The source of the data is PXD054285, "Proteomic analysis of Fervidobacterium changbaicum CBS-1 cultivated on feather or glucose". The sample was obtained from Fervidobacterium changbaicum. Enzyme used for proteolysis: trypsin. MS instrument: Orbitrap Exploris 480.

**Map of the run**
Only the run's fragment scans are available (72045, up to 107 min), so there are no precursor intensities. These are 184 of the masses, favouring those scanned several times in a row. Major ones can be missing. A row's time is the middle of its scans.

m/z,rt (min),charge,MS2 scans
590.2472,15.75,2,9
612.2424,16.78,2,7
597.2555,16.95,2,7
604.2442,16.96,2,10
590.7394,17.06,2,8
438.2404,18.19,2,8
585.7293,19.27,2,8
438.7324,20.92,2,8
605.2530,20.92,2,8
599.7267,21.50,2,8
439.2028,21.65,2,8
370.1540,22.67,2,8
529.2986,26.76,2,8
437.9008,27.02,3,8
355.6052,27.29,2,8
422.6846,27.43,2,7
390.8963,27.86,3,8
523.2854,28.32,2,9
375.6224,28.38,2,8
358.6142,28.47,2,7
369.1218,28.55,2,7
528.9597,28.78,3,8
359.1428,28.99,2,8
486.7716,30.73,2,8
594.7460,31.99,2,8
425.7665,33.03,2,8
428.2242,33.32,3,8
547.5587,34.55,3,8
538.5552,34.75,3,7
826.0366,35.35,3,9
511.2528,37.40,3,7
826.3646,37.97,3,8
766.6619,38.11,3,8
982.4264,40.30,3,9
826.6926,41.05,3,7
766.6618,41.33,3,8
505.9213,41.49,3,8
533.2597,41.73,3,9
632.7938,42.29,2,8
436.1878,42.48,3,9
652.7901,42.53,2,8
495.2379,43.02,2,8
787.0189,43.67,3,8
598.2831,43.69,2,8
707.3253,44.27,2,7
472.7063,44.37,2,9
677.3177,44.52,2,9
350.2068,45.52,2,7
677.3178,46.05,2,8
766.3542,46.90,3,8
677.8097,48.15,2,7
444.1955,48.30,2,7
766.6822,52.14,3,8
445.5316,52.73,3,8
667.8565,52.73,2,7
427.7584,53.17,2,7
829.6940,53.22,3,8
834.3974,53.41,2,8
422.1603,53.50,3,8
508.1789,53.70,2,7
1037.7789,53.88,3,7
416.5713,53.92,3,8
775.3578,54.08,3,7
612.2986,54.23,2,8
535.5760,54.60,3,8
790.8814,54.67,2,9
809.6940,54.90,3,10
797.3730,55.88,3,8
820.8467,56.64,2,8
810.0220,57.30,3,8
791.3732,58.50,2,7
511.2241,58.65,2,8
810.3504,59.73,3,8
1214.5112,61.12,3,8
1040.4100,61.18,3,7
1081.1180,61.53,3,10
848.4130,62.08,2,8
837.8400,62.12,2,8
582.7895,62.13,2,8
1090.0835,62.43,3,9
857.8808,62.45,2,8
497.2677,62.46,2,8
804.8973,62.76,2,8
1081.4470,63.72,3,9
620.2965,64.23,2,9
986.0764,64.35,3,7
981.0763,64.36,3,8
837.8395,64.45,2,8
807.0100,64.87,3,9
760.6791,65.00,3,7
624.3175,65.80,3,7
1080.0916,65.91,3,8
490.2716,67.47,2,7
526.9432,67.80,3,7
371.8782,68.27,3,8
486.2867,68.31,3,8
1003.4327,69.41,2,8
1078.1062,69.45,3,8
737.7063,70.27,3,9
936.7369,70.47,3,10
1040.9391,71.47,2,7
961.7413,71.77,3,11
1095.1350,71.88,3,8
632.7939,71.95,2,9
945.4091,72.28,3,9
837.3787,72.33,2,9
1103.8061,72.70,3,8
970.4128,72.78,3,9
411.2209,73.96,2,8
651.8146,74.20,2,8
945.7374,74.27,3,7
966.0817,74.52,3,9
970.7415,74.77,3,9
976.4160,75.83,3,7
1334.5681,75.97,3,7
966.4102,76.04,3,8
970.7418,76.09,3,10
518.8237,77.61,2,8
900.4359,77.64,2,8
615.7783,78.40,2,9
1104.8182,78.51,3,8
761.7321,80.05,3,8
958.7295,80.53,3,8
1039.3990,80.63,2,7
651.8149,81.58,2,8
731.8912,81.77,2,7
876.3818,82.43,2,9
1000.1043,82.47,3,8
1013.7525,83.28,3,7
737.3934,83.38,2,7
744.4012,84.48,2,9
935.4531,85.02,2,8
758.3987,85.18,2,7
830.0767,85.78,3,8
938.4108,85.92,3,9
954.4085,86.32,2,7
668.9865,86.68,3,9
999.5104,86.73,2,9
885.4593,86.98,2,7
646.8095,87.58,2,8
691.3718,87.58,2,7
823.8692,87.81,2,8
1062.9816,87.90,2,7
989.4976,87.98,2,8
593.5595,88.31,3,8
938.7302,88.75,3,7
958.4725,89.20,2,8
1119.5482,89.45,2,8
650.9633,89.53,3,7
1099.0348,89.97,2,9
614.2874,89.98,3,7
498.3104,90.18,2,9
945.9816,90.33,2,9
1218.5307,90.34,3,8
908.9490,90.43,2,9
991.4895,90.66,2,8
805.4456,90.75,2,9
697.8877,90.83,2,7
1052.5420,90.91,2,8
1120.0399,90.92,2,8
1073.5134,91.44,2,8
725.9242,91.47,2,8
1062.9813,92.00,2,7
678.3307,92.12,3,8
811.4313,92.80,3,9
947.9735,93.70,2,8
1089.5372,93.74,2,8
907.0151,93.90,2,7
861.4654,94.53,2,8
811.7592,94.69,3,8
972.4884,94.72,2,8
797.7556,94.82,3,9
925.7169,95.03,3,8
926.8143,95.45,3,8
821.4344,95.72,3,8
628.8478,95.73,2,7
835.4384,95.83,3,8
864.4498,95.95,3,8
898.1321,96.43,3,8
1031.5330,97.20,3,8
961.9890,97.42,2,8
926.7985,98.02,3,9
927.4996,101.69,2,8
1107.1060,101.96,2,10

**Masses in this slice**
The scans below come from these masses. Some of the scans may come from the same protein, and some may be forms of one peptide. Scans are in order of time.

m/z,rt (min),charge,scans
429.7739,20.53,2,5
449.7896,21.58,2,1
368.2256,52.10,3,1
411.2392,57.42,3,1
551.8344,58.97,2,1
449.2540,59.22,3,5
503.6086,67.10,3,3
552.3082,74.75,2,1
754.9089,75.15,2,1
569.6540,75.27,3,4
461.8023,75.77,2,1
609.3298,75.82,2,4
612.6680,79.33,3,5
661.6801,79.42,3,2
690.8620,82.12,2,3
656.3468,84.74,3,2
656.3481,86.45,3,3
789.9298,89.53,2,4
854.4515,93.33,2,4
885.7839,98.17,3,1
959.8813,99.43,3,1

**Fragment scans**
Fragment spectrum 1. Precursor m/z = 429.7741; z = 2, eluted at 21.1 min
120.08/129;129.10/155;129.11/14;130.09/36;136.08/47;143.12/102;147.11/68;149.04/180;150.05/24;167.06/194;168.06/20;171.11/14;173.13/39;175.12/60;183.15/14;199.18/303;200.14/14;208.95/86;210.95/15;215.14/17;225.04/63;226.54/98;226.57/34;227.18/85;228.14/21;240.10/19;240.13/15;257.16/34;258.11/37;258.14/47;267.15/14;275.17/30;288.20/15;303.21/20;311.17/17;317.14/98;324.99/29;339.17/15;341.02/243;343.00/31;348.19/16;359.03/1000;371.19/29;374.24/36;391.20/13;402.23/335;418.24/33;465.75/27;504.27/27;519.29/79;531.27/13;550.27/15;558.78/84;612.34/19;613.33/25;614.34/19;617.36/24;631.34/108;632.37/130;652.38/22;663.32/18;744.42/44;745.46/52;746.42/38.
Peak annotations:
ion	m/z
y1 +K	147.11
y2 +R	303.21
y3 +D	418.24
y4 +T	519.29
y5 +I	632.37
y6 +L	745.46
b2 +IL	227.18
y1-H2O	129.10
y1-NH3	130.09
a2	199.18
imm(R)	129.11
Shortlist:
1) ILITDRK - 90%
Protein: Chaperonin GroEL (groL, A0ABX5QTC8)

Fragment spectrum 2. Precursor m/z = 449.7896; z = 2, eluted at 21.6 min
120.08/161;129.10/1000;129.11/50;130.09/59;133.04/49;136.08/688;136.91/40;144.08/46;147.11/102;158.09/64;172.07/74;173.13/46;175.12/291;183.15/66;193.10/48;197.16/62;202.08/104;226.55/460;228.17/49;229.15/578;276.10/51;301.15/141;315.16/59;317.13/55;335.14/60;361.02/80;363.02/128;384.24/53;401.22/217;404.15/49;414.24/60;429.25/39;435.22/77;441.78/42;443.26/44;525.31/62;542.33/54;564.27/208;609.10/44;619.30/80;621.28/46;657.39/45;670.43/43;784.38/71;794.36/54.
Peak annotations:
ion	m/z
y2 +PL	229.15
y6	657.39
b4	443.26
b5 +V	542.33
b6 +K	670.43
b7 2+ +P	384.24
b5-NH3	525.31
Shortlist:
1) KLSNVKPL - 80%
Protein: Chaperonin GroEL (groL, A0ABX5QTC8), if the peptide is right

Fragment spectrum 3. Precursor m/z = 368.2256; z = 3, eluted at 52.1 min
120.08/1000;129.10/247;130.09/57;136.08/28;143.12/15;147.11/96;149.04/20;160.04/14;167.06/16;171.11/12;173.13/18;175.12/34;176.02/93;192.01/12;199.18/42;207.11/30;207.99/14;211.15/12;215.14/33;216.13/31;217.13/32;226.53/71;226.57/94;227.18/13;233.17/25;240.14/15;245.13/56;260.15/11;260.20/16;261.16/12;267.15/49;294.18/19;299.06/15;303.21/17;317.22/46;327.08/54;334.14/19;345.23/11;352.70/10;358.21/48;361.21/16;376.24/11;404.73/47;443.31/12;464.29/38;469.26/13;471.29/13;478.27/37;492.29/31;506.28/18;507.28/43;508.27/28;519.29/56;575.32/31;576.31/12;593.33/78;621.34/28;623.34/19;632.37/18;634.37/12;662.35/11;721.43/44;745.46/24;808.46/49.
Relative to scan 1, this peptide measures about 244.12 Da heavier. Recurring here: that scan's y1, y2, y4, y5 and y6. Shifted by that mass: scan 1's b2 to 471.29 (b4 here).
Peak annotations:
ion	m/z
y1 +K	147.11
y2 +R	303.21
y4 +TD	519.29
y4 2+	260.15
y5 +I	632.37
y6 +L	745.46
b2 +PF	245.13
b3 +I	358.21
b4 +L	471.29
y1-H2O	129.10
y1-NH3	130.09
a2	217.13
internal-IL-CO	199.18
internal-IT	215.14
internal-IL	227.18
internal-FI-CO	233.17
internal-FI	261.16
imm(F)	120.08
Shortlist:
1) PFILITDRK - 98%
Protein: Chaperonin GroEL (groL, A0ABX5QTC8)

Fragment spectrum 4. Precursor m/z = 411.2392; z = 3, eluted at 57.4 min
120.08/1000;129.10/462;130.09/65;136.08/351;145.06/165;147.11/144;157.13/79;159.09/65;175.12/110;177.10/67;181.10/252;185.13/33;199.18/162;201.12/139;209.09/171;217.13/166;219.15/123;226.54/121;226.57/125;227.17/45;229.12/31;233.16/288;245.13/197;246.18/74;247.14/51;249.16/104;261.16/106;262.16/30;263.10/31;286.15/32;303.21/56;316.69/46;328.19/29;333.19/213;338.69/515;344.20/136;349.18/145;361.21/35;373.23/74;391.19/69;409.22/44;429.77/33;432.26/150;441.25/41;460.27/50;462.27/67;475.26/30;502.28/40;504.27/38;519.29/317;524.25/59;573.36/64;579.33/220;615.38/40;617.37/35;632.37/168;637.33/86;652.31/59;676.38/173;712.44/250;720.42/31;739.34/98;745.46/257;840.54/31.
Relative to scan 3, the neutral mass is about 129.04 Da heavier. The peaks in common include scan 3's y1, y2, y4, y5 and y6.
Peak annotations:
ion	m/z
y1 +K	147.11
y2 +R	303.21
y4 +TD	519.29
y5 +I	632.37
y5 2+	316.69
y6 +L	745.46
y6 2+	373.23
y7 2+ +I	429.77
y1-H2O	129.10
y1-NH3	130.09
b2-H2O	209.09
imm(F)	120.08
Shortlist:
1) EPFILITDRK - 99%
Protein: Chaperonin GroEL (groL, A0ABX5QTC8)

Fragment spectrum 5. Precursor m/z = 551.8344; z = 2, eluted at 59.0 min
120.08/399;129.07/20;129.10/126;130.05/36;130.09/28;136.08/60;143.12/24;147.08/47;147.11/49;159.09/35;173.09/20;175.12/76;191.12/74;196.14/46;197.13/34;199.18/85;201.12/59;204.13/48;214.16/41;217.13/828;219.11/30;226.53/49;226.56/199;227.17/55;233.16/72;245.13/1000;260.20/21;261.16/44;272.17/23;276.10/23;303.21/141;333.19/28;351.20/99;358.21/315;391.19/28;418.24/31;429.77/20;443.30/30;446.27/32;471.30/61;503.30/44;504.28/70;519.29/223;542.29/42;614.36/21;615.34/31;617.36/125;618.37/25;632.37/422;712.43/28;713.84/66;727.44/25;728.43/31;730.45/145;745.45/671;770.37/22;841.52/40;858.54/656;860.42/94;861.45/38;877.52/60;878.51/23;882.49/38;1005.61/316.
Same neutral mass as scan 3, in a different charge state, but 7 min later. Shared peaks include that scan's b2, b3, b4, y1, y2, y4, y5 and y6.
Peak annotations:
ion	m/z
y1 +K	147.11
y2 +R	303.21
y3 +D	418.24
y4 +T	519.29
y5 +I	632.37
y6 +L	745.45
y7 +I	858.54
y7 2+	429.77
y8 +F	1005.61
y8 2+	503.30
b2 +PF	245.13
b3 +I	358.21
b4 +L	471.30
y1-H2O	129.10
y1-NH3	130.09
y5-H2O	614.36
y6-H2O	727.44
y6-NH3	728.43
y7-NH3	841.52
a2	217.13
a4	443.30
internal-IL-CO	199.18
internal-IL	227.17
internal-FI-CO	233.16
internal-FI	261.16
imm(F)	120.08
Shortlist:
1) PFILITDRK - 99%
Protein: Chaperonin GroEL (groL, A0ABX5QTC8)

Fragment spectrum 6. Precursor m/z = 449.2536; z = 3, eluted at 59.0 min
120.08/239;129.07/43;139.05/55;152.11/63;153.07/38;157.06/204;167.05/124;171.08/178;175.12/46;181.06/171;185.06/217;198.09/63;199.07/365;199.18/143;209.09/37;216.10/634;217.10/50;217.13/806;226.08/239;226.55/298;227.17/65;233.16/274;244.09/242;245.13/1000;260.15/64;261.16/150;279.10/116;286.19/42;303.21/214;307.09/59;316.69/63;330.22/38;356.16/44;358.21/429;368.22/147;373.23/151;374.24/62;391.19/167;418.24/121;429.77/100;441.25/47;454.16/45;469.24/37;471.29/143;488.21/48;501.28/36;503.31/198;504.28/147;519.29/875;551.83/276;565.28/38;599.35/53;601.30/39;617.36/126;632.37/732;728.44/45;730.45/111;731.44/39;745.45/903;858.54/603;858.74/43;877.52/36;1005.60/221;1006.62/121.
Relative to scan 4, this peptide measures about 114.04 Da heavier. Recurring here: scan 4's y2, y4, y5, y5 2+, y6, y6 2+ and y7 2+.
Peak annotations:
ion	m/z
y2 +RK	303.21
y2 2+	152.11
y3 +D	418.24
y4 +T	519.29
y4 2+	260.15
y5 +I	632.37
y5 2+	316.69
y6 +L	745.45
y6 2+	373.23
y7 +I	858.54
y7 2+	429.77
y8 +F	1005.60
y8 2+	503.31
y9 2+ +P	551.83
y9 3+	368.22
b2 +NE	244.09
b4 +PF	488.21
b5 +I	601.30
y2-NH3	286.19
y4-H2O	501.28
b2-H2O	226.08
a2	216.10
internal-IL-CO	199.18
internal-PF-CO	217.13
internal-IL	227.17
internal-FI-CO	233.16
internal-PF	245.13
internal-FI	261.16
internal-PFI	358.21
internal-FIL	374.24
internal-PFIL	471.29
imm(F)	120.08
Shortlist:
1) NEPFILITDRK - 99%
Protein: Chaperonin GroEL (groL, A0ABX5QTC8)

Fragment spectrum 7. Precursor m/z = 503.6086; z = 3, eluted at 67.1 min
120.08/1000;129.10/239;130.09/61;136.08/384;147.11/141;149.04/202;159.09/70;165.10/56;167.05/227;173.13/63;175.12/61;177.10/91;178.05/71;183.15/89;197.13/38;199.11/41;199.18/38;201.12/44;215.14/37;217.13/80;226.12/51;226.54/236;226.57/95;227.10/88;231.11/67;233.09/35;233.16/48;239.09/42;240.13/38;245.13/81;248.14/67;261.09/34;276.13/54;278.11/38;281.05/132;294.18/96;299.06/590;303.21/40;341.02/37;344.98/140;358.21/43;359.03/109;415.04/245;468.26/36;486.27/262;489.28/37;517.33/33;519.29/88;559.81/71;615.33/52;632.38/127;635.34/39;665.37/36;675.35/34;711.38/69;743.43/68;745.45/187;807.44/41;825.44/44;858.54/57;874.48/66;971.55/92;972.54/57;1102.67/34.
Compared with scan 6, the neutral mass is about 163.07 Da heavier. Recurring here: scan 6's y2, y4, y5, y6 and y7.
Peak annotations:
ion	m/z
y1 +K	147.11
y2 +R	303.21
y4 +TD	519.29
y5 +I	632.38
y6 +L	745.45
y7 +I	858.54
y9 +PF	1102.67
b2 +YN	278.11
y1-H2O	129.10
y1-NH3	130.09
b2-NH3	261.09
internal-PFI	358.21
imm(F)	120.08
imm(Y)	136.08
Shortlist:
1) YNEPFILITDRK - 98%
Protein: Chaperonin GroEL (groL, A0ABX5QTC8)

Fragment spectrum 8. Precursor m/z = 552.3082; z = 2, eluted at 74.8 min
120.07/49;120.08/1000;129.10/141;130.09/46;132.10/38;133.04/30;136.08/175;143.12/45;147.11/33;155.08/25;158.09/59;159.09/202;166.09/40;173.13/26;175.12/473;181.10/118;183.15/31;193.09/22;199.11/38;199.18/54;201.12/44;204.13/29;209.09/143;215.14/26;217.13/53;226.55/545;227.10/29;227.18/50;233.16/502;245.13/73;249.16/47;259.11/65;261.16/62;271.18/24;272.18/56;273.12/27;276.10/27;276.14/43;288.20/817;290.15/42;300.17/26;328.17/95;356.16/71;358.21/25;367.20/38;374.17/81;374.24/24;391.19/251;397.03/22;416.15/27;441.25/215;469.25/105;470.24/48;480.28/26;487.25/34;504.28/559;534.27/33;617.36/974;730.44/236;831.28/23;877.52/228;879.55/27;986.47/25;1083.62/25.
Compared with scan 4, the neutral mass is about 128.09 Da lighter. Moved by the same mass: that scan's y2 to 175.12 (y1 here), y4 to 391.19 (y3 here), y5 to 504.28 (y4 here), y6 to 617.36 (y5 here).
Peak annotations:
ion	m/z
y1 +R	175.12
y2 +D	290.15
y3 +T	391.19
y4 +I	504.28
y5 +L	617.36
y6 +I	730.44
y7 +F	877.52
b2 +EP	227.10
b3 +F	374.17
b4 +I	487.25
y1-NH3	158.09
y2-NH3	273.12
b2-H2O	209.09
b3-H2O	356.16
b4-H2O	469.25
a2	199.11
internal-IL-CO	199.18
internal-IT	215.14
internal-PF-CO	217.13
internal-IL	227.18
internal-FI-CO	233.16
internal-PF	245.13
internal-FI	261.16
imm(F)	120.08
Shortlist:
1) EPFILITDR - 99%
Protein: Chaperonin GroEL (groL, A0ABX5QTC8)

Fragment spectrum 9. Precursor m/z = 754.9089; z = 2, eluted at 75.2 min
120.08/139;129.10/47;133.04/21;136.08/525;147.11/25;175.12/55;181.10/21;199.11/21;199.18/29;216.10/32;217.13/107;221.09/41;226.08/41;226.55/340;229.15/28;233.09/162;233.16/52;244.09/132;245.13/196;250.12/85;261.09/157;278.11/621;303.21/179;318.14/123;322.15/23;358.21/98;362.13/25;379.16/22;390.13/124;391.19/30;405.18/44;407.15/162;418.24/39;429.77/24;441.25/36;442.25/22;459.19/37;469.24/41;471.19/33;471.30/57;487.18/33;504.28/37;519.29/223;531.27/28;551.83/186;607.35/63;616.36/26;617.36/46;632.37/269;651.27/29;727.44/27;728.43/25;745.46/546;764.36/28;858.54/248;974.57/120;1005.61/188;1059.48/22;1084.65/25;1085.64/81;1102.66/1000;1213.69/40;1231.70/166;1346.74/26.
Same neutral mass as scan 7, at another charge, but 8 min later. The peaks in common include that scan's b2, y1, y2, y4, y5, y6, y7 and y9.
Peak annotations:
ion	m/z
y1 +K	147.11
y2 +R	303.21
y3 +D	418.24
y4 +T	519.29
y5 +I	632.37
y6 +L	745.46
y7 +I	858.54
y7 2+	429.77
y8 +F	1005.61
y9 +P	1102.66
y9 2+	551.83
y10 +E	1231.70
y10 2+	616.36
b2 +YN	278.11
b3 +E	407.15
b5 +PF	651.27
b6 +I	764.36
y1-H2O	129.10
y6-H2O	727.44
y6-NH3	728.43
y9-H2O	1084.65
y9-NH3	1085.64
y10-H2O	1213.69
y10-H2O 2+	607.35
b2-NH3	261.09
b3-NH3	390.13
b4-NH3	487.18
a2	250.12
a3	379.16
internal-NE-CO	216.10
internal-PF-CO	217.13
internal-NE-H2O	226.08
internal-NE	244.09
internal-PF	245.13
internal-PFI	358.21
internal-PFIL	471.30
imm(F)	120.08
imm(Y)	136.08
Shortlist:
1) YNEPFILITDRK - 99%
Protein: Chaperonin GroEL (groL, A0ABX5QTC8)

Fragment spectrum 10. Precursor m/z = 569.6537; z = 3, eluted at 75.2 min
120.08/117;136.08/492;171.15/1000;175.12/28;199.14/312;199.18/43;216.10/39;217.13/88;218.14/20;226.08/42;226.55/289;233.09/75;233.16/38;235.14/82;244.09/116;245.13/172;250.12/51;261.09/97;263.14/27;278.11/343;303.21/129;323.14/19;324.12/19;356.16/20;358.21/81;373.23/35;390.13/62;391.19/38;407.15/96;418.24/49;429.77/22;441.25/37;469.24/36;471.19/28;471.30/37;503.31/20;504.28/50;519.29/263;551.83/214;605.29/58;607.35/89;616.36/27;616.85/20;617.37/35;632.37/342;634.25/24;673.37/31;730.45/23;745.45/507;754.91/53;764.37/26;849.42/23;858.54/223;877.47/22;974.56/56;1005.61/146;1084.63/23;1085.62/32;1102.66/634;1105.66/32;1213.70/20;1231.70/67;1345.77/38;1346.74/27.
Against scan 7, this peptide measures about 198.14 Da heavier. Recurring here: that scan's y2, y4, y5, y6, y7 and y9.
Peak annotations:
ion	m/z
y2 +RK	303.21
y3 +D	418.24
y4 +T	519.29
y5 +I	632.37
y6 +L	745.45
y6 2+	373.23
y7 +I	858.54
y7 2+	429.77
y8 +F	1005.61
y8 2+	503.31
y9 +P	1102.66
y9 2+	551.83
y10 +E	1231.70
y10 2+	616.36
y11 +N	1345.77
y11 2+	673.37
y12 2+ +Y	754.91
b2 +VV	199.14
b5 +YNE	605.29
b7 +PF	849.42
y9-H2O	1084.63
y9-NH3	1085.62
y10-H2O	1213.70
y10-H2O 2+	607.35
a2	171.15
internal-NE-CO	216.10
internal-PF-CO	217.13
internal-NE-H2O	226.08
internal-VY-CO	235.14
internal-NE	244.09
internal-PF	245.13
internal-YN-CO	250.12
internal-VY	263.14
internal-YN	278.11
internal-PFI	358.21
internal-YNE	407.15
internal-PFIL	471.30
imm(F)	120.08
imm(Y)	136.08
Shortlist:
1) VVYNEPFILITDRK - 99%
Protein: Chaperonin GroEL (groL, A0ABX5QTC8)

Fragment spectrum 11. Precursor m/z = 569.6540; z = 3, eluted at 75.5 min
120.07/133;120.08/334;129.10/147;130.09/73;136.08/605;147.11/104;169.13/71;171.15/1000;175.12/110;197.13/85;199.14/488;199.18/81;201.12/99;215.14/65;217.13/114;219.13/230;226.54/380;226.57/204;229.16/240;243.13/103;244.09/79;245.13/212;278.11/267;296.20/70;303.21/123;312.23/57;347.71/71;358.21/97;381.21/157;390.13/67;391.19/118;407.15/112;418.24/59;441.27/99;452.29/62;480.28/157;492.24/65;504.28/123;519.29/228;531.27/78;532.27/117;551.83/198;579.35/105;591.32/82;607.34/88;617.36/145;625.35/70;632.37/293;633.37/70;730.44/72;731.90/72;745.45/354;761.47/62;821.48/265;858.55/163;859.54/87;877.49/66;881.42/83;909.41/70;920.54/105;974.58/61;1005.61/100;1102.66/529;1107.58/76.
The same precursor as scan 10 and at about the same time. Recurring here: scan 10's y3, y4, y5, y6, y7, y8, y9 and y9 2+.
Peak annotations:
ion	m/z
y1 +K	147.11
y2 +R	303.21
y3 +D	418.24
y4 +T	519.29
y5 +I	632.37
y6 +L	745.45
y7 +I	858.55
y8 +F	1005.61
y9 +P	1102.66
y9 2+	551.83
b2 +VV	199.14
y1-H2O	129.10
y1-NH3	130.09
y10-H2O 2+	607.34
a2	171.15
internal-IT-H2O	197.13
internal-IT	215.14
internal-PF-CO	217.13
internal-NE	244.09
internal-PF	245.13
internal-YN	278.11
internal-PFI	358.21
internal-YNE	407.15
imm(F)	120.08
imm(Y)	136.08
Shortlist:
1) VVYNEPFILITDRK - 99%
Protein: Chaperonin GroEL (groL, A0ABX5QTC8)

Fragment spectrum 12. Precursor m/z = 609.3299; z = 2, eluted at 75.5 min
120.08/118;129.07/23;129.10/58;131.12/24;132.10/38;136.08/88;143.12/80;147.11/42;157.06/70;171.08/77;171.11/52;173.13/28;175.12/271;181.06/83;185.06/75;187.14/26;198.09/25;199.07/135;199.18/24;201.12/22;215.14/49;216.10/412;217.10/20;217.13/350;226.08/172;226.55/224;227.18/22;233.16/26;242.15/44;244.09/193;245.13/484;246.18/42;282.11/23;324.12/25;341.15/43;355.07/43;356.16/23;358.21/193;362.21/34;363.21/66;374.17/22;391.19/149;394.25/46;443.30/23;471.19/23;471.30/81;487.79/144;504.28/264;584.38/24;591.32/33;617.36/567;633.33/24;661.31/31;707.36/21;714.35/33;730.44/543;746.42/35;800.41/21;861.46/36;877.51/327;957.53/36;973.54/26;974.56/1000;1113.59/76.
Compared with scan 8, this peptide measures about 114.04 Da heavier. Recurring here: that scan's y1, y3, y4, y5, y6 and y7. Moved by the same mass: scan 8's b2 to 341.15 (b3 here).
Peak annotations:
ion	m/z
y1 +R	175.12
y3 +TD	391.19
y4 +I	504.28
y5 +L	617.36
y6 +I	730.44
y7 +F	877.51
y8 +P	974.56
y8 2+	487.79
b2 +NE	244.09
b3 +P	341.15
y3-NH3	374.17
y8-NH3	957.53
b2-H2O	226.08
b3-NH3	324.12
b4-NH3	471.19
a2	216.10
internal-IT-CO	187.14
internal-IL-CO	199.18
internal-IT	215.14
internal-PF-CO	217.13
internal-IL	227.18
internal-PF	245.13
internal-PFI	358.21
internal-PFIL	471.30
internal-PFILI	584.38
imm(F)	120.08
Shortlist:
1) NEPFILITDR - 99%
Protein: Chaperonin GroEL (groL, A0ABX5QTC8)

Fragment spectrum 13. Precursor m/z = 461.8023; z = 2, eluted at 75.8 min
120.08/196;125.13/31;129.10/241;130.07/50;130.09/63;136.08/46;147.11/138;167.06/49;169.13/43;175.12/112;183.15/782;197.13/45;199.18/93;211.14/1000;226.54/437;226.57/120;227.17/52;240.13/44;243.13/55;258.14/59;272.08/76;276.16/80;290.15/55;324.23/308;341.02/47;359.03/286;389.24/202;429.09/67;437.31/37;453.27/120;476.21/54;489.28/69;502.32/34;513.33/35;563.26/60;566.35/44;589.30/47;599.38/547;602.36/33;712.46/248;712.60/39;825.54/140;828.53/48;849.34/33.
Peak annotations:
ion	m/z
y1 +K	147.11
y2 +E	276.16
y3 +L	389.24
y4 +I	502.32
y5 +P	599.38
y6 +I	712.46
y7 +L	825.54
b2 +PL	211.14
b3 +I	324.23
y1-H2O	129.10
y1-NH3	130.09
y2-H2O	258.14
a2	183.15
internal-LI-CO	199.18
internal-LI	227.17
internal-LE	243.13
internal-PILE	453.27
Shortlist:
1) PLIPILEK - 99%
Protein: Chaperonin GroEL (groL, A0ABX5QTC8)

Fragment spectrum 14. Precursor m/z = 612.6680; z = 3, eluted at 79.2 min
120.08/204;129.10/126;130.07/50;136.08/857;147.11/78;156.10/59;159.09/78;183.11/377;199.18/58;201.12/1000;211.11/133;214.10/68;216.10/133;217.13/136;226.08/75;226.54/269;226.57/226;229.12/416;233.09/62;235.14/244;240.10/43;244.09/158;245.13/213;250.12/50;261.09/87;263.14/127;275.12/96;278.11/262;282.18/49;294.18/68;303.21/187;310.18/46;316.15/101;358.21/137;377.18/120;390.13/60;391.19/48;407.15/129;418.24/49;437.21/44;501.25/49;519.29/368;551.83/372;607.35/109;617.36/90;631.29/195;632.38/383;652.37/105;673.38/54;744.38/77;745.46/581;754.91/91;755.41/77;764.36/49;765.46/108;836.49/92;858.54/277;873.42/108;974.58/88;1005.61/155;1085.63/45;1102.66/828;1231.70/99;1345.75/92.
Relative to scan 11, this peptide measures about 129.04 Da heavier. Recurring here: that scan's y3, y4, y5, y6, y7, y8, y9 and y9 2+.
Peak annotations:
ion	m/z
y1 +K	147.11
y2 +R	303.21
y3 +D	418.24
y4 +T	519.29
y5 +I	632.38
y6 +L	745.46
y7 +I	858.54
y8 +F	1005.61
y9 +P	1102.66
y9 2+	551.83
y10 +E	1231.70
y11 +N	1345.75
y11 2+	673.38
y12 2+ +Y	754.91
b2 +EV	229.12
y1-H2O	129.10
y9-NH3	1085.63
y10-H2O 2+	607.35
b2-H2O	211.11
b3-H2O	310.18
a2	201.12
internal-NE-CO	216.10
internal-PF-CO	217.13
internal-NE-H2O	226.08
internal-VY-CO	235.14
internal-NE	244.09
internal-PF	245.13
internal-YN-CO	250.12
internal-VY	263.14
internal-YN	278.11
internal-PFI	358.21
internal-VYN	377.18
imm(F)	120.08
imm(Y)	136.08
Shortlist:
1) EVVYNEPFILITDRK - 99%
Protein: Chaperonin GroEL (groL, A0ABX5QTC8)

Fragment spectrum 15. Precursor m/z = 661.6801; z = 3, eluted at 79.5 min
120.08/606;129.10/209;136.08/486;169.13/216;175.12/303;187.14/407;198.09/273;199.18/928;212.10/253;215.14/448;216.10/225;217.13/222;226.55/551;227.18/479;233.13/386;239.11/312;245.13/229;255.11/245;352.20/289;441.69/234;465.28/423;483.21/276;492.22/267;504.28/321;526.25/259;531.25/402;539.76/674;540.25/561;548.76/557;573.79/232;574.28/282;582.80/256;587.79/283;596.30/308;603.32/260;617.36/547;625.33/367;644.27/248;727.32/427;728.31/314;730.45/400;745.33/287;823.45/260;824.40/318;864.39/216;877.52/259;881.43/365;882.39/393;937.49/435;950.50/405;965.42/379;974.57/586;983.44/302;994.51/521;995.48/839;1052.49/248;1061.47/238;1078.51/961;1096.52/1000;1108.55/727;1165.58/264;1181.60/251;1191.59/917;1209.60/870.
Relative to scan 12, this peptide measures about 765.37 Da heavier. The peaks in common include that scan's y1, y4, y5, y6, y7 and y8.
Peak annotations:
ion	m/z
y1 +R	175.12
y4 +ITD	504.28
y5 +L	617.36
y6 +I	730.45
y7 +F	877.52
y8 +P	974.57
b5	603.32
imm(F)	120.08
imm(Y)	136.08
Shortlist:
1) KM(ox)EVVYNEPFILITDR - 90%
Protein: Chaperonin GroEL (groL, A0ABX5QTC8)

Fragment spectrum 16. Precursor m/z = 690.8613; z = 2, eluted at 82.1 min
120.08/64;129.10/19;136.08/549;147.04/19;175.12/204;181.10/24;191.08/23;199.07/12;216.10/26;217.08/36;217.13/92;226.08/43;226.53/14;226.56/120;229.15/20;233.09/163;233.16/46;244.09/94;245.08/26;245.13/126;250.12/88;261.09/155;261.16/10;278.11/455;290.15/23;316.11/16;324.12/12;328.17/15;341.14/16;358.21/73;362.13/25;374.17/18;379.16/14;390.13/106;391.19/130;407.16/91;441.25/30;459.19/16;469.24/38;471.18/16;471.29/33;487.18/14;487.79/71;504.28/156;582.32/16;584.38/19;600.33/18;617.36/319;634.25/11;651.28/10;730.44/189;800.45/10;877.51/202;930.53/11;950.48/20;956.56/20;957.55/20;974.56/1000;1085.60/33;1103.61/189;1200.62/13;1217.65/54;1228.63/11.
Against scan 9, the neutral mass is about 128.10 Da lighter. Recurring here: that scan's b2, b3 and b5. Shifted by that mass: that scan's y2 to 175.12 (y1 here), y3 to 290.15 (y2 here), y4 to 391.19 (y3 here), y5 to 504.28 (y4 here), y6 to 617.36 (y5 here).
Peak annotations:
ion	m/z
y1 +R	175.12
y2 +D	290.15
y3 +T	391.19
y4 +I	504.28
y5 +L	617.36
y6 +I	730.44
y7 +F	877.51
y8 +P	974.56
y8 2+	487.79
y9 +E	1103.61
y10 +N	1217.65
b2 +YN	278.11
b3 +E	407.16
b5 +PF	651.28
y3-NH3	374.17
y5-NH3	600.33
y8-H2O	956.56
y9-H2O	1085.60
y10-NH3	1200.62
b2-NH3	261.09
b3-NH3	390.13
b4-NH3	487.18
b5-NH3	634.25
a2	250.12
a3	379.16
internal-TD-H2O	199.07
internal-NE-CO	216.10
internal-TD	217.08
internal-PF-CO	217.13
internal-NE-H2O	226.08
internal-FI-CO	233.16
internal-NE	244.09
internal-PF	245.13
internal-FI	261.16
internal-NEP	341.14
internal-PFI	358.21
internal-PFIL	471.29
internal-PFILI	584.38
imm(F)	120.08
imm(Y)	136.08
Shortlist:
1) YNEPFILITDR - 99%
Protein: Chaperonin GroEL (groL, A0ABX5QTC8)

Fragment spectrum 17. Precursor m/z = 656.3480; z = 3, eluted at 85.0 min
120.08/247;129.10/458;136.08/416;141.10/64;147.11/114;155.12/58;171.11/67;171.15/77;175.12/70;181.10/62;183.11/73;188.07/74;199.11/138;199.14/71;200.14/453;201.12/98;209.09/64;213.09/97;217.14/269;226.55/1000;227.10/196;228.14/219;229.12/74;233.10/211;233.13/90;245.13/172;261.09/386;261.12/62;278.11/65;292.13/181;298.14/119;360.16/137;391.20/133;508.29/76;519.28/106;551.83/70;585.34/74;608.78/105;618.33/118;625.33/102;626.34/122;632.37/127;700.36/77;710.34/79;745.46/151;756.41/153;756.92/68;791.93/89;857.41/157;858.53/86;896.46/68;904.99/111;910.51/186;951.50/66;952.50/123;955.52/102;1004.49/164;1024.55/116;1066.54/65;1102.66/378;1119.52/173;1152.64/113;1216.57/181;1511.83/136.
Compared with scan 14, this peptide measures about 131.04 Da heavier. Recurring here: scan 14's y1, y5, y6, y7, y9 and y9 2+. Moved by the same mass: scan 14's b2 to 360.16 (b3 here).
Peak annotations:
ion	m/z
y1 +K	147.11
y5	632.37
y6 +L	745.46
y7 +I	858.53
y9 +PF	1102.66
y9 2+	551.83
b2 +ME	261.09
b3 +V	360.16
y1-H2O	129.10
a2	233.10
imm(F)	120.08
imm(Y)	136.08
Shortlist:
1) MEVVYNEPFILITDRK - 90%
Protein: Chaperonin GroEL (groL, A0ABX5QTC8)

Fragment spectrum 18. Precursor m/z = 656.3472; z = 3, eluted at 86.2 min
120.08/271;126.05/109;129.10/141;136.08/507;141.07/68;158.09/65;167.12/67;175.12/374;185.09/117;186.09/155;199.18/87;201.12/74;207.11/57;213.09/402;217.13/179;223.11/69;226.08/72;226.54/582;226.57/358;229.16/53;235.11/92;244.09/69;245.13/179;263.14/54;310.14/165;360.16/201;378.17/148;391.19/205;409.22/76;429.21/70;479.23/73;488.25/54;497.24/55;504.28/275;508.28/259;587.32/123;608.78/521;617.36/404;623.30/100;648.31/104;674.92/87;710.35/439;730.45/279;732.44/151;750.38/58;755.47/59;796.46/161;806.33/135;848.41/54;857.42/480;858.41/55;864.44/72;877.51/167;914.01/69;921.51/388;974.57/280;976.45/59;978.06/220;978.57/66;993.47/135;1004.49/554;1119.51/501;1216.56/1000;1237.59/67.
Against scan 15, this peptide measures about 16.00 Da lighter. Recurring here: that scan's y1, y4, y5, y6, y7 and y8. Shifted by that mass: scan 15's b5 to 587.32.
Peak annotations:
ion	m/z
y1 +R	175.12
y3 +TD	391.19
y4 +I	504.28
y5 +L	617.36
y6 +I	730.45
y7 +F	877.51
y8 +P	974.57
b4	488.25
b5 +V	587.32
b6 +Y	750.38
b8 +NE	993.47
b8 2+	497.24
b10 +PF	1237.59
y1-NH3	158.09
b8-NH3	976.45
imm(F)	120.08
imm(Y)	136.08
Shortlist:
1) KMEVVYNEPFILITDR - 99%
Protein: Chaperonin GroEL (groL, A0ABX5QTC8)

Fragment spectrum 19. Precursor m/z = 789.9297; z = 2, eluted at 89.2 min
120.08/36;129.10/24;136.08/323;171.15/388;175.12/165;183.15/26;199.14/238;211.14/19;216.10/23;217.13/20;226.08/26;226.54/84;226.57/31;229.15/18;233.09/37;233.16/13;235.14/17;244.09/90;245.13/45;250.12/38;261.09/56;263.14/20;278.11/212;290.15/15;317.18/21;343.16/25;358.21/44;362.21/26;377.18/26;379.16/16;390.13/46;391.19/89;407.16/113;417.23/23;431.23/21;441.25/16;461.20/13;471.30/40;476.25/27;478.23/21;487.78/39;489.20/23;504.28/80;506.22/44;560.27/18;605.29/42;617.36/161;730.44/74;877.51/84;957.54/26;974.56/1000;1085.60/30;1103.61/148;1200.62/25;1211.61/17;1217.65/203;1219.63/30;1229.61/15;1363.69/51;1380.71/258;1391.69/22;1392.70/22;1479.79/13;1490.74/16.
Relative to scan 10, this peptide measures about 128.09 Da lighter. Shared peaks include that scan's b2 and b5. Shifted by that mass: that scan's y2 to 175.12 (y1 here), y3 to 290.15 (y2 here), y4 to 391.19 (y3 here), y5 to 504.28 (y4 here), y6 to 617.36 (y5 here).
Peak annotations:
ion	m/z
y1 +R	175.12
y2 +D	290.15
y3 +T	391.19
y4 +I	504.28
y5 +L	617.36
y6 +I	730.44
y7 +F	877.51
y8 +P	974.56
y8 2+	487.78
y9 +E	1103.61
y10 +N	1217.65
y11 +Y	1380.71
y12 +V	1479.79
b2 +VV	199.14
b3 +Y	362.21
b4 +N	476.25
b5 +E	605.29
y8-NH3	957.54
y9-H2O	1085.60
y10-NH3	1200.62
y11-NH3	1363.69
a2	171.15
internal-NE-CO	216.10
internal-PF-CO	217.13
internal-NE-H2O	226.08
internal-VY-CO	235.14
internal-NE	244.09
internal-PF	245.13
internal-YN-CO	250.12
internal-VY	263.14
internal-YN	278.11
internal-PFI	358.21
internal-VYN	377.18
internal-YNE	407.16
internal-PFIL	471.30
internal-VYNE	506.22
imm(F)	120.08
imm(Y)	136.08
Shortlist:
1) VVYNEPFILITDR - 99%
Protein: Chaperonin GroEL (groL, A0ABX5QTC8)

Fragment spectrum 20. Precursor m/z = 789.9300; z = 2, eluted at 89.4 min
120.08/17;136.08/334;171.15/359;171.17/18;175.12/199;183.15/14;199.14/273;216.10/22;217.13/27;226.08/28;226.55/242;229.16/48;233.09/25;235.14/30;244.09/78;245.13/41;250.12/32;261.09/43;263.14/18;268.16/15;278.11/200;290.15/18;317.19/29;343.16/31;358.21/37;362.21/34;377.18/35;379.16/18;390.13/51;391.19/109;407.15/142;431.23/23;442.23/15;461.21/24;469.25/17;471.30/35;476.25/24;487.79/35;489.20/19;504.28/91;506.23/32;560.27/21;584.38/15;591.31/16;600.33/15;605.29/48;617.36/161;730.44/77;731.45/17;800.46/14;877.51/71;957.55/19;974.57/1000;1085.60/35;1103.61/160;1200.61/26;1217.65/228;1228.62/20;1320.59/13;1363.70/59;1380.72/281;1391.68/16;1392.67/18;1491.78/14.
Same precursor as scan 19 and at about the same time. The peaks in common include that scan's y5, y6, y7, y8, y8 2+, y9, y10 and y11.
Peak annotations:
ion	m/z
y1 +R	175.12
y2 +D	290.15
y3 +T	391.19
y4 +I	504.28
y5 +L	617.36
y6 +I	730.44
y7 +F	877.51
y8 +P	974.57
y8 2+	487.79
y9 +E	1103.61
y10 +N	1217.65
y11 +Y	1380.72
b2 +VV	199.14
b3 +Y	362.21
b4 +N	476.25
b5 +E	605.29
y5-NH3	600.33
y8-NH3	957.55
y9-H2O	1085.60
a2	171.15
internal-NE-CO	216.10
internal-PF-CO	217.13
internal-NE-H2O	226.08
internal-VY-CO	235.14
internal-NE	244.09
internal-PF	245.13
internal-YN-CO	250.12
internal-VY	263.14
internal-YN	278.11
internal-PFI	358.21
internal-VYN	377.18
internal-YNE	407.15
internal-PFIL	471.30
internal-VYNE	506.23
internal-PFILI	584.38
imm(F)	120.08
imm(Y)	136.08
Shortlist:
1) VVYNEPFILITDR - 99%
Protein: Chaperonin GroEL (groL, A0ABX5QTC8)

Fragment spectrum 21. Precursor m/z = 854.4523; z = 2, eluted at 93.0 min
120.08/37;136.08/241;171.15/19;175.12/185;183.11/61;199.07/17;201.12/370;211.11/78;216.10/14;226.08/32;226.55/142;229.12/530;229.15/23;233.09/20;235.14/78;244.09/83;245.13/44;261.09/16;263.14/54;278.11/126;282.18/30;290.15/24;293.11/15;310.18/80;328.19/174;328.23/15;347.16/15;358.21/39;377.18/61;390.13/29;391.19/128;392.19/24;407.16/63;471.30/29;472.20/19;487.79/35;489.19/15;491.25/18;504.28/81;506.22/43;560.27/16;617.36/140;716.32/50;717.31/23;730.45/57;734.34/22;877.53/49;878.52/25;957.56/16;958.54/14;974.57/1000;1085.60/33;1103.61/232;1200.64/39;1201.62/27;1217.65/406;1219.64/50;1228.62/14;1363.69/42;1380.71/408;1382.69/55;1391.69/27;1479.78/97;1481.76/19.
Compared with scan 14, this peptide measures about 128.09 Da lighter. Shared peaks include scan 14's b2. Shifted by that mass: that scan's y2 to 175.12 (y1 here), y3 to 290.15 (y2 here), y4 to 391.19 (y3 here), y5 to 504.28 (y4 here), y6 to 617.36 (y5 here).
Peak annotations:
ion	m/z
y1 +R	175.12
y2 +D	290.15
y3 +T	391.19
y4 +I	504.28
y5 +L	617.36
y6 +I	730.45
y8 +PF	974.57
y8 2+	487.79
y9 +E	1103.61
y10 +N	1217.65
y11 +Y	1380.71
y12 +V	1479.78
b2 +EV	229.12
b3 +V	328.19
b4 +Y	491.25
b6 +NE	734.34
y9-H2O	1085.60
y10-NH3	1200.64
y11-NH3	1363.69
b2-H2O	211.11
b3-H2O	310.18
b6-H2O	716.32
b6-NH3	717.31
a2	201.12
internal-NE-CO	216.10
internal-NE-H2O	226.08
internal-VY-CO	235.14
internal-NE	244.09
internal-PF	245.13
internal-VY	263.14
internal-YN	278.11
internal-PFI	358.21
internal-VYN	377.18
internal-YNE	407.16
internal-PFIL	471.30
internal-VYNE	506.22
imm(F)	120.08
imm(Y)	136.08
Shortlist:
1) EVVYNEPFILITDR - 99%
Protein: Chaperonin GroEL (groL, A0ABX5QTC8)

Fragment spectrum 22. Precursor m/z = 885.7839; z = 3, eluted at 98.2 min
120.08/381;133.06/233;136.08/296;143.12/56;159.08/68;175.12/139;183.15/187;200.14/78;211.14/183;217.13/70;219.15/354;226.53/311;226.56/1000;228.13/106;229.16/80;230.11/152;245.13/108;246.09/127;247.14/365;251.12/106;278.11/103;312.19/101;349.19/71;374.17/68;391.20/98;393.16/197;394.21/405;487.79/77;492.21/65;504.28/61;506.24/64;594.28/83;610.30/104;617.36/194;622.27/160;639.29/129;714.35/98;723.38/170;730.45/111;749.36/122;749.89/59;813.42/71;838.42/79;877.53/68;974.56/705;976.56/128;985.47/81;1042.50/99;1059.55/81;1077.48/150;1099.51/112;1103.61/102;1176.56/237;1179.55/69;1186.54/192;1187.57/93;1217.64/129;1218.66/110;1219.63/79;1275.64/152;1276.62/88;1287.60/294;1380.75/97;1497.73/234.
Compared with scan 18, the neutral mass is about 688.31 Da heavier. Recurring here: that scan's y1, y3, y4, y5, y6, y7 and y8. Shifted by that mass: that scan's b4 to 1176.56 (b10 here), b5 to 1275.64 (b11 here).
Peak annotations:
ion	m/z
y1 +R	175.12
y3 +TD	391.20
y4 +I	504.28
y5 +L	617.36
y6 +I	730.45
y7 +F	877.53
y8 +P	974.56
y8 2+	487.79
y9 +E	1103.61
y10 +N	1217.64
b2 +FV	247.14
b9	1077.48
b10 +V	1176.56
b11 +V	1275.64
a2	219.15
internal-PEKMEV	714.35
imm(F)	120.08
imm(Y)	136.08
Shortlist:
1) FVTDPEKMEVVYNEPFILITDR - 99%
Protein: Chaperonin GroEL (groL, A0ABX5QTC8)

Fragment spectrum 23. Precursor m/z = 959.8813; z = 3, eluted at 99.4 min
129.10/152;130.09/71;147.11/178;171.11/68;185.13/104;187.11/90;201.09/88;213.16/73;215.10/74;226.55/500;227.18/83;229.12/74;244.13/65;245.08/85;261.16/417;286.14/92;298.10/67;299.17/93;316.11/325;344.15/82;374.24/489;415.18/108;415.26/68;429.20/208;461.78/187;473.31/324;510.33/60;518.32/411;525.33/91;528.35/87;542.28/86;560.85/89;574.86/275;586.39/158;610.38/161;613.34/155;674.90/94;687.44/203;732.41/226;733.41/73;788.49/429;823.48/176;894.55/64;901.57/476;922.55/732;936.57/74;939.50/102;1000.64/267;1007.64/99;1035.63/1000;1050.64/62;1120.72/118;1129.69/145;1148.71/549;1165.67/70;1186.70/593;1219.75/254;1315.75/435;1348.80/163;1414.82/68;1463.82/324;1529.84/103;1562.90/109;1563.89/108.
Peak annotations:
ion	m/z
y1 +K	147.11
y2 +N	261.16
y3 +L	374.24
y4 +V	473.31
y5 +L	586.39
y6 +T	687.44
y7 +T	788.49
y8 +L	901.57
y9 +V	1000.64
y10 +E	1129.69
y11 +G	1186.70
y12 +E	1315.75
y13 +V	1414.82
y14 +D	1529.84
b2 +VA	171.11
b3 +Q	299.17
b6 +TGR	613.34
b8 +PL	823.48
b9 +V	922.55
b9 2+	461.78
b10 +I	1035.63
b10 2+	518.32
b11 +I	1148.71
b11 2+	574.86
b12 +A	1219.75
b12 2+	610.38
b13 +E	1348.80
b13 2+	674.90
b14 +D	1463.82
b14 2+	732.41
b15 +V	1562.90
b18 2+ +EGE	939.50
y1-H2O	129.10
y1-NH3	130.09
y2-NH3	244.13
a10	1007.64
a11	1120.72
internal-IA	185.13
internal-DV-CO	187.11
internal-AE	201.09
internal-LV	213.16
internal-DV	215.10
internal-II	227.18
internal-VE	229.12
internal-ED	245.08
internal-VEG	286.14
internal-AED-H2O	298.10
internal-AED	316.11
internal-EDV	344.15
internal-AEDV	415.18
internal-VLTT	415.26
internal-IAED	429.20
Shortlist:
1) VAQTGRPLVIIAEDVEGEVLTTLVLNK - 99%
Protein: Chaperonin GroEL (groL, A0ABX5QTC8)

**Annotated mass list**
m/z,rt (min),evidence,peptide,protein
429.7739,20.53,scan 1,ILITDRK,groL
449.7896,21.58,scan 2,KLSNVKPL (uncertain),"groL, if the peptide is right"
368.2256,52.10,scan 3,PFILITDRK,groL
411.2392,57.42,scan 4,EPFILITDRK,groL
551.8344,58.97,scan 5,PFILITDRK,groL
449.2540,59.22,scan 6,NEPFILITDRK,groL
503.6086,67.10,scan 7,YNEPFILITDRK,groL
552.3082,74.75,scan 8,EPFILITDR,groL
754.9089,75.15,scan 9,YNEPFILITDRK,groL
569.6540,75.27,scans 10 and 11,VVYNEPFILITDRK,groL
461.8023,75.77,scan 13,PLIPILEK,groL
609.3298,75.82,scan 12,NEPFILITDR,groL
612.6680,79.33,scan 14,EVVYNEPFILITDRK,groL
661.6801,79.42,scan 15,KM(ox)EVVYNEPFILITDR,groL
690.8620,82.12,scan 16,YNEPFILITDR,groL
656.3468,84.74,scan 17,MEVVYNEPFILITDRK,groL
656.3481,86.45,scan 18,KMEVVYNEPFILITDR,groL
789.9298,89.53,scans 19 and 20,VVYNEPFILITDR,groL
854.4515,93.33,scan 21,EVVYNEPFILITDR,groL
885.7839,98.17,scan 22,FVTDPEKMEVVYNEPFILITDR,groL
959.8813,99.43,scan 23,VAQTGRPLVIIAEDVEGEVLTTLVLNK,groL

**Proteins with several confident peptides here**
- Scans 1, 3, 4, 5, 6, 7, 8, 9, 10, 11, 12, 13, 14, 15, 16, 17, 18, 19, 20, 21, 22 and 23: 17 peptides of Chaperonin GroEL (groL, A0ABX5QTC8). These scans cover residues 202-224 and 230-264 of its 538 residues. Scan 2 may belong here too.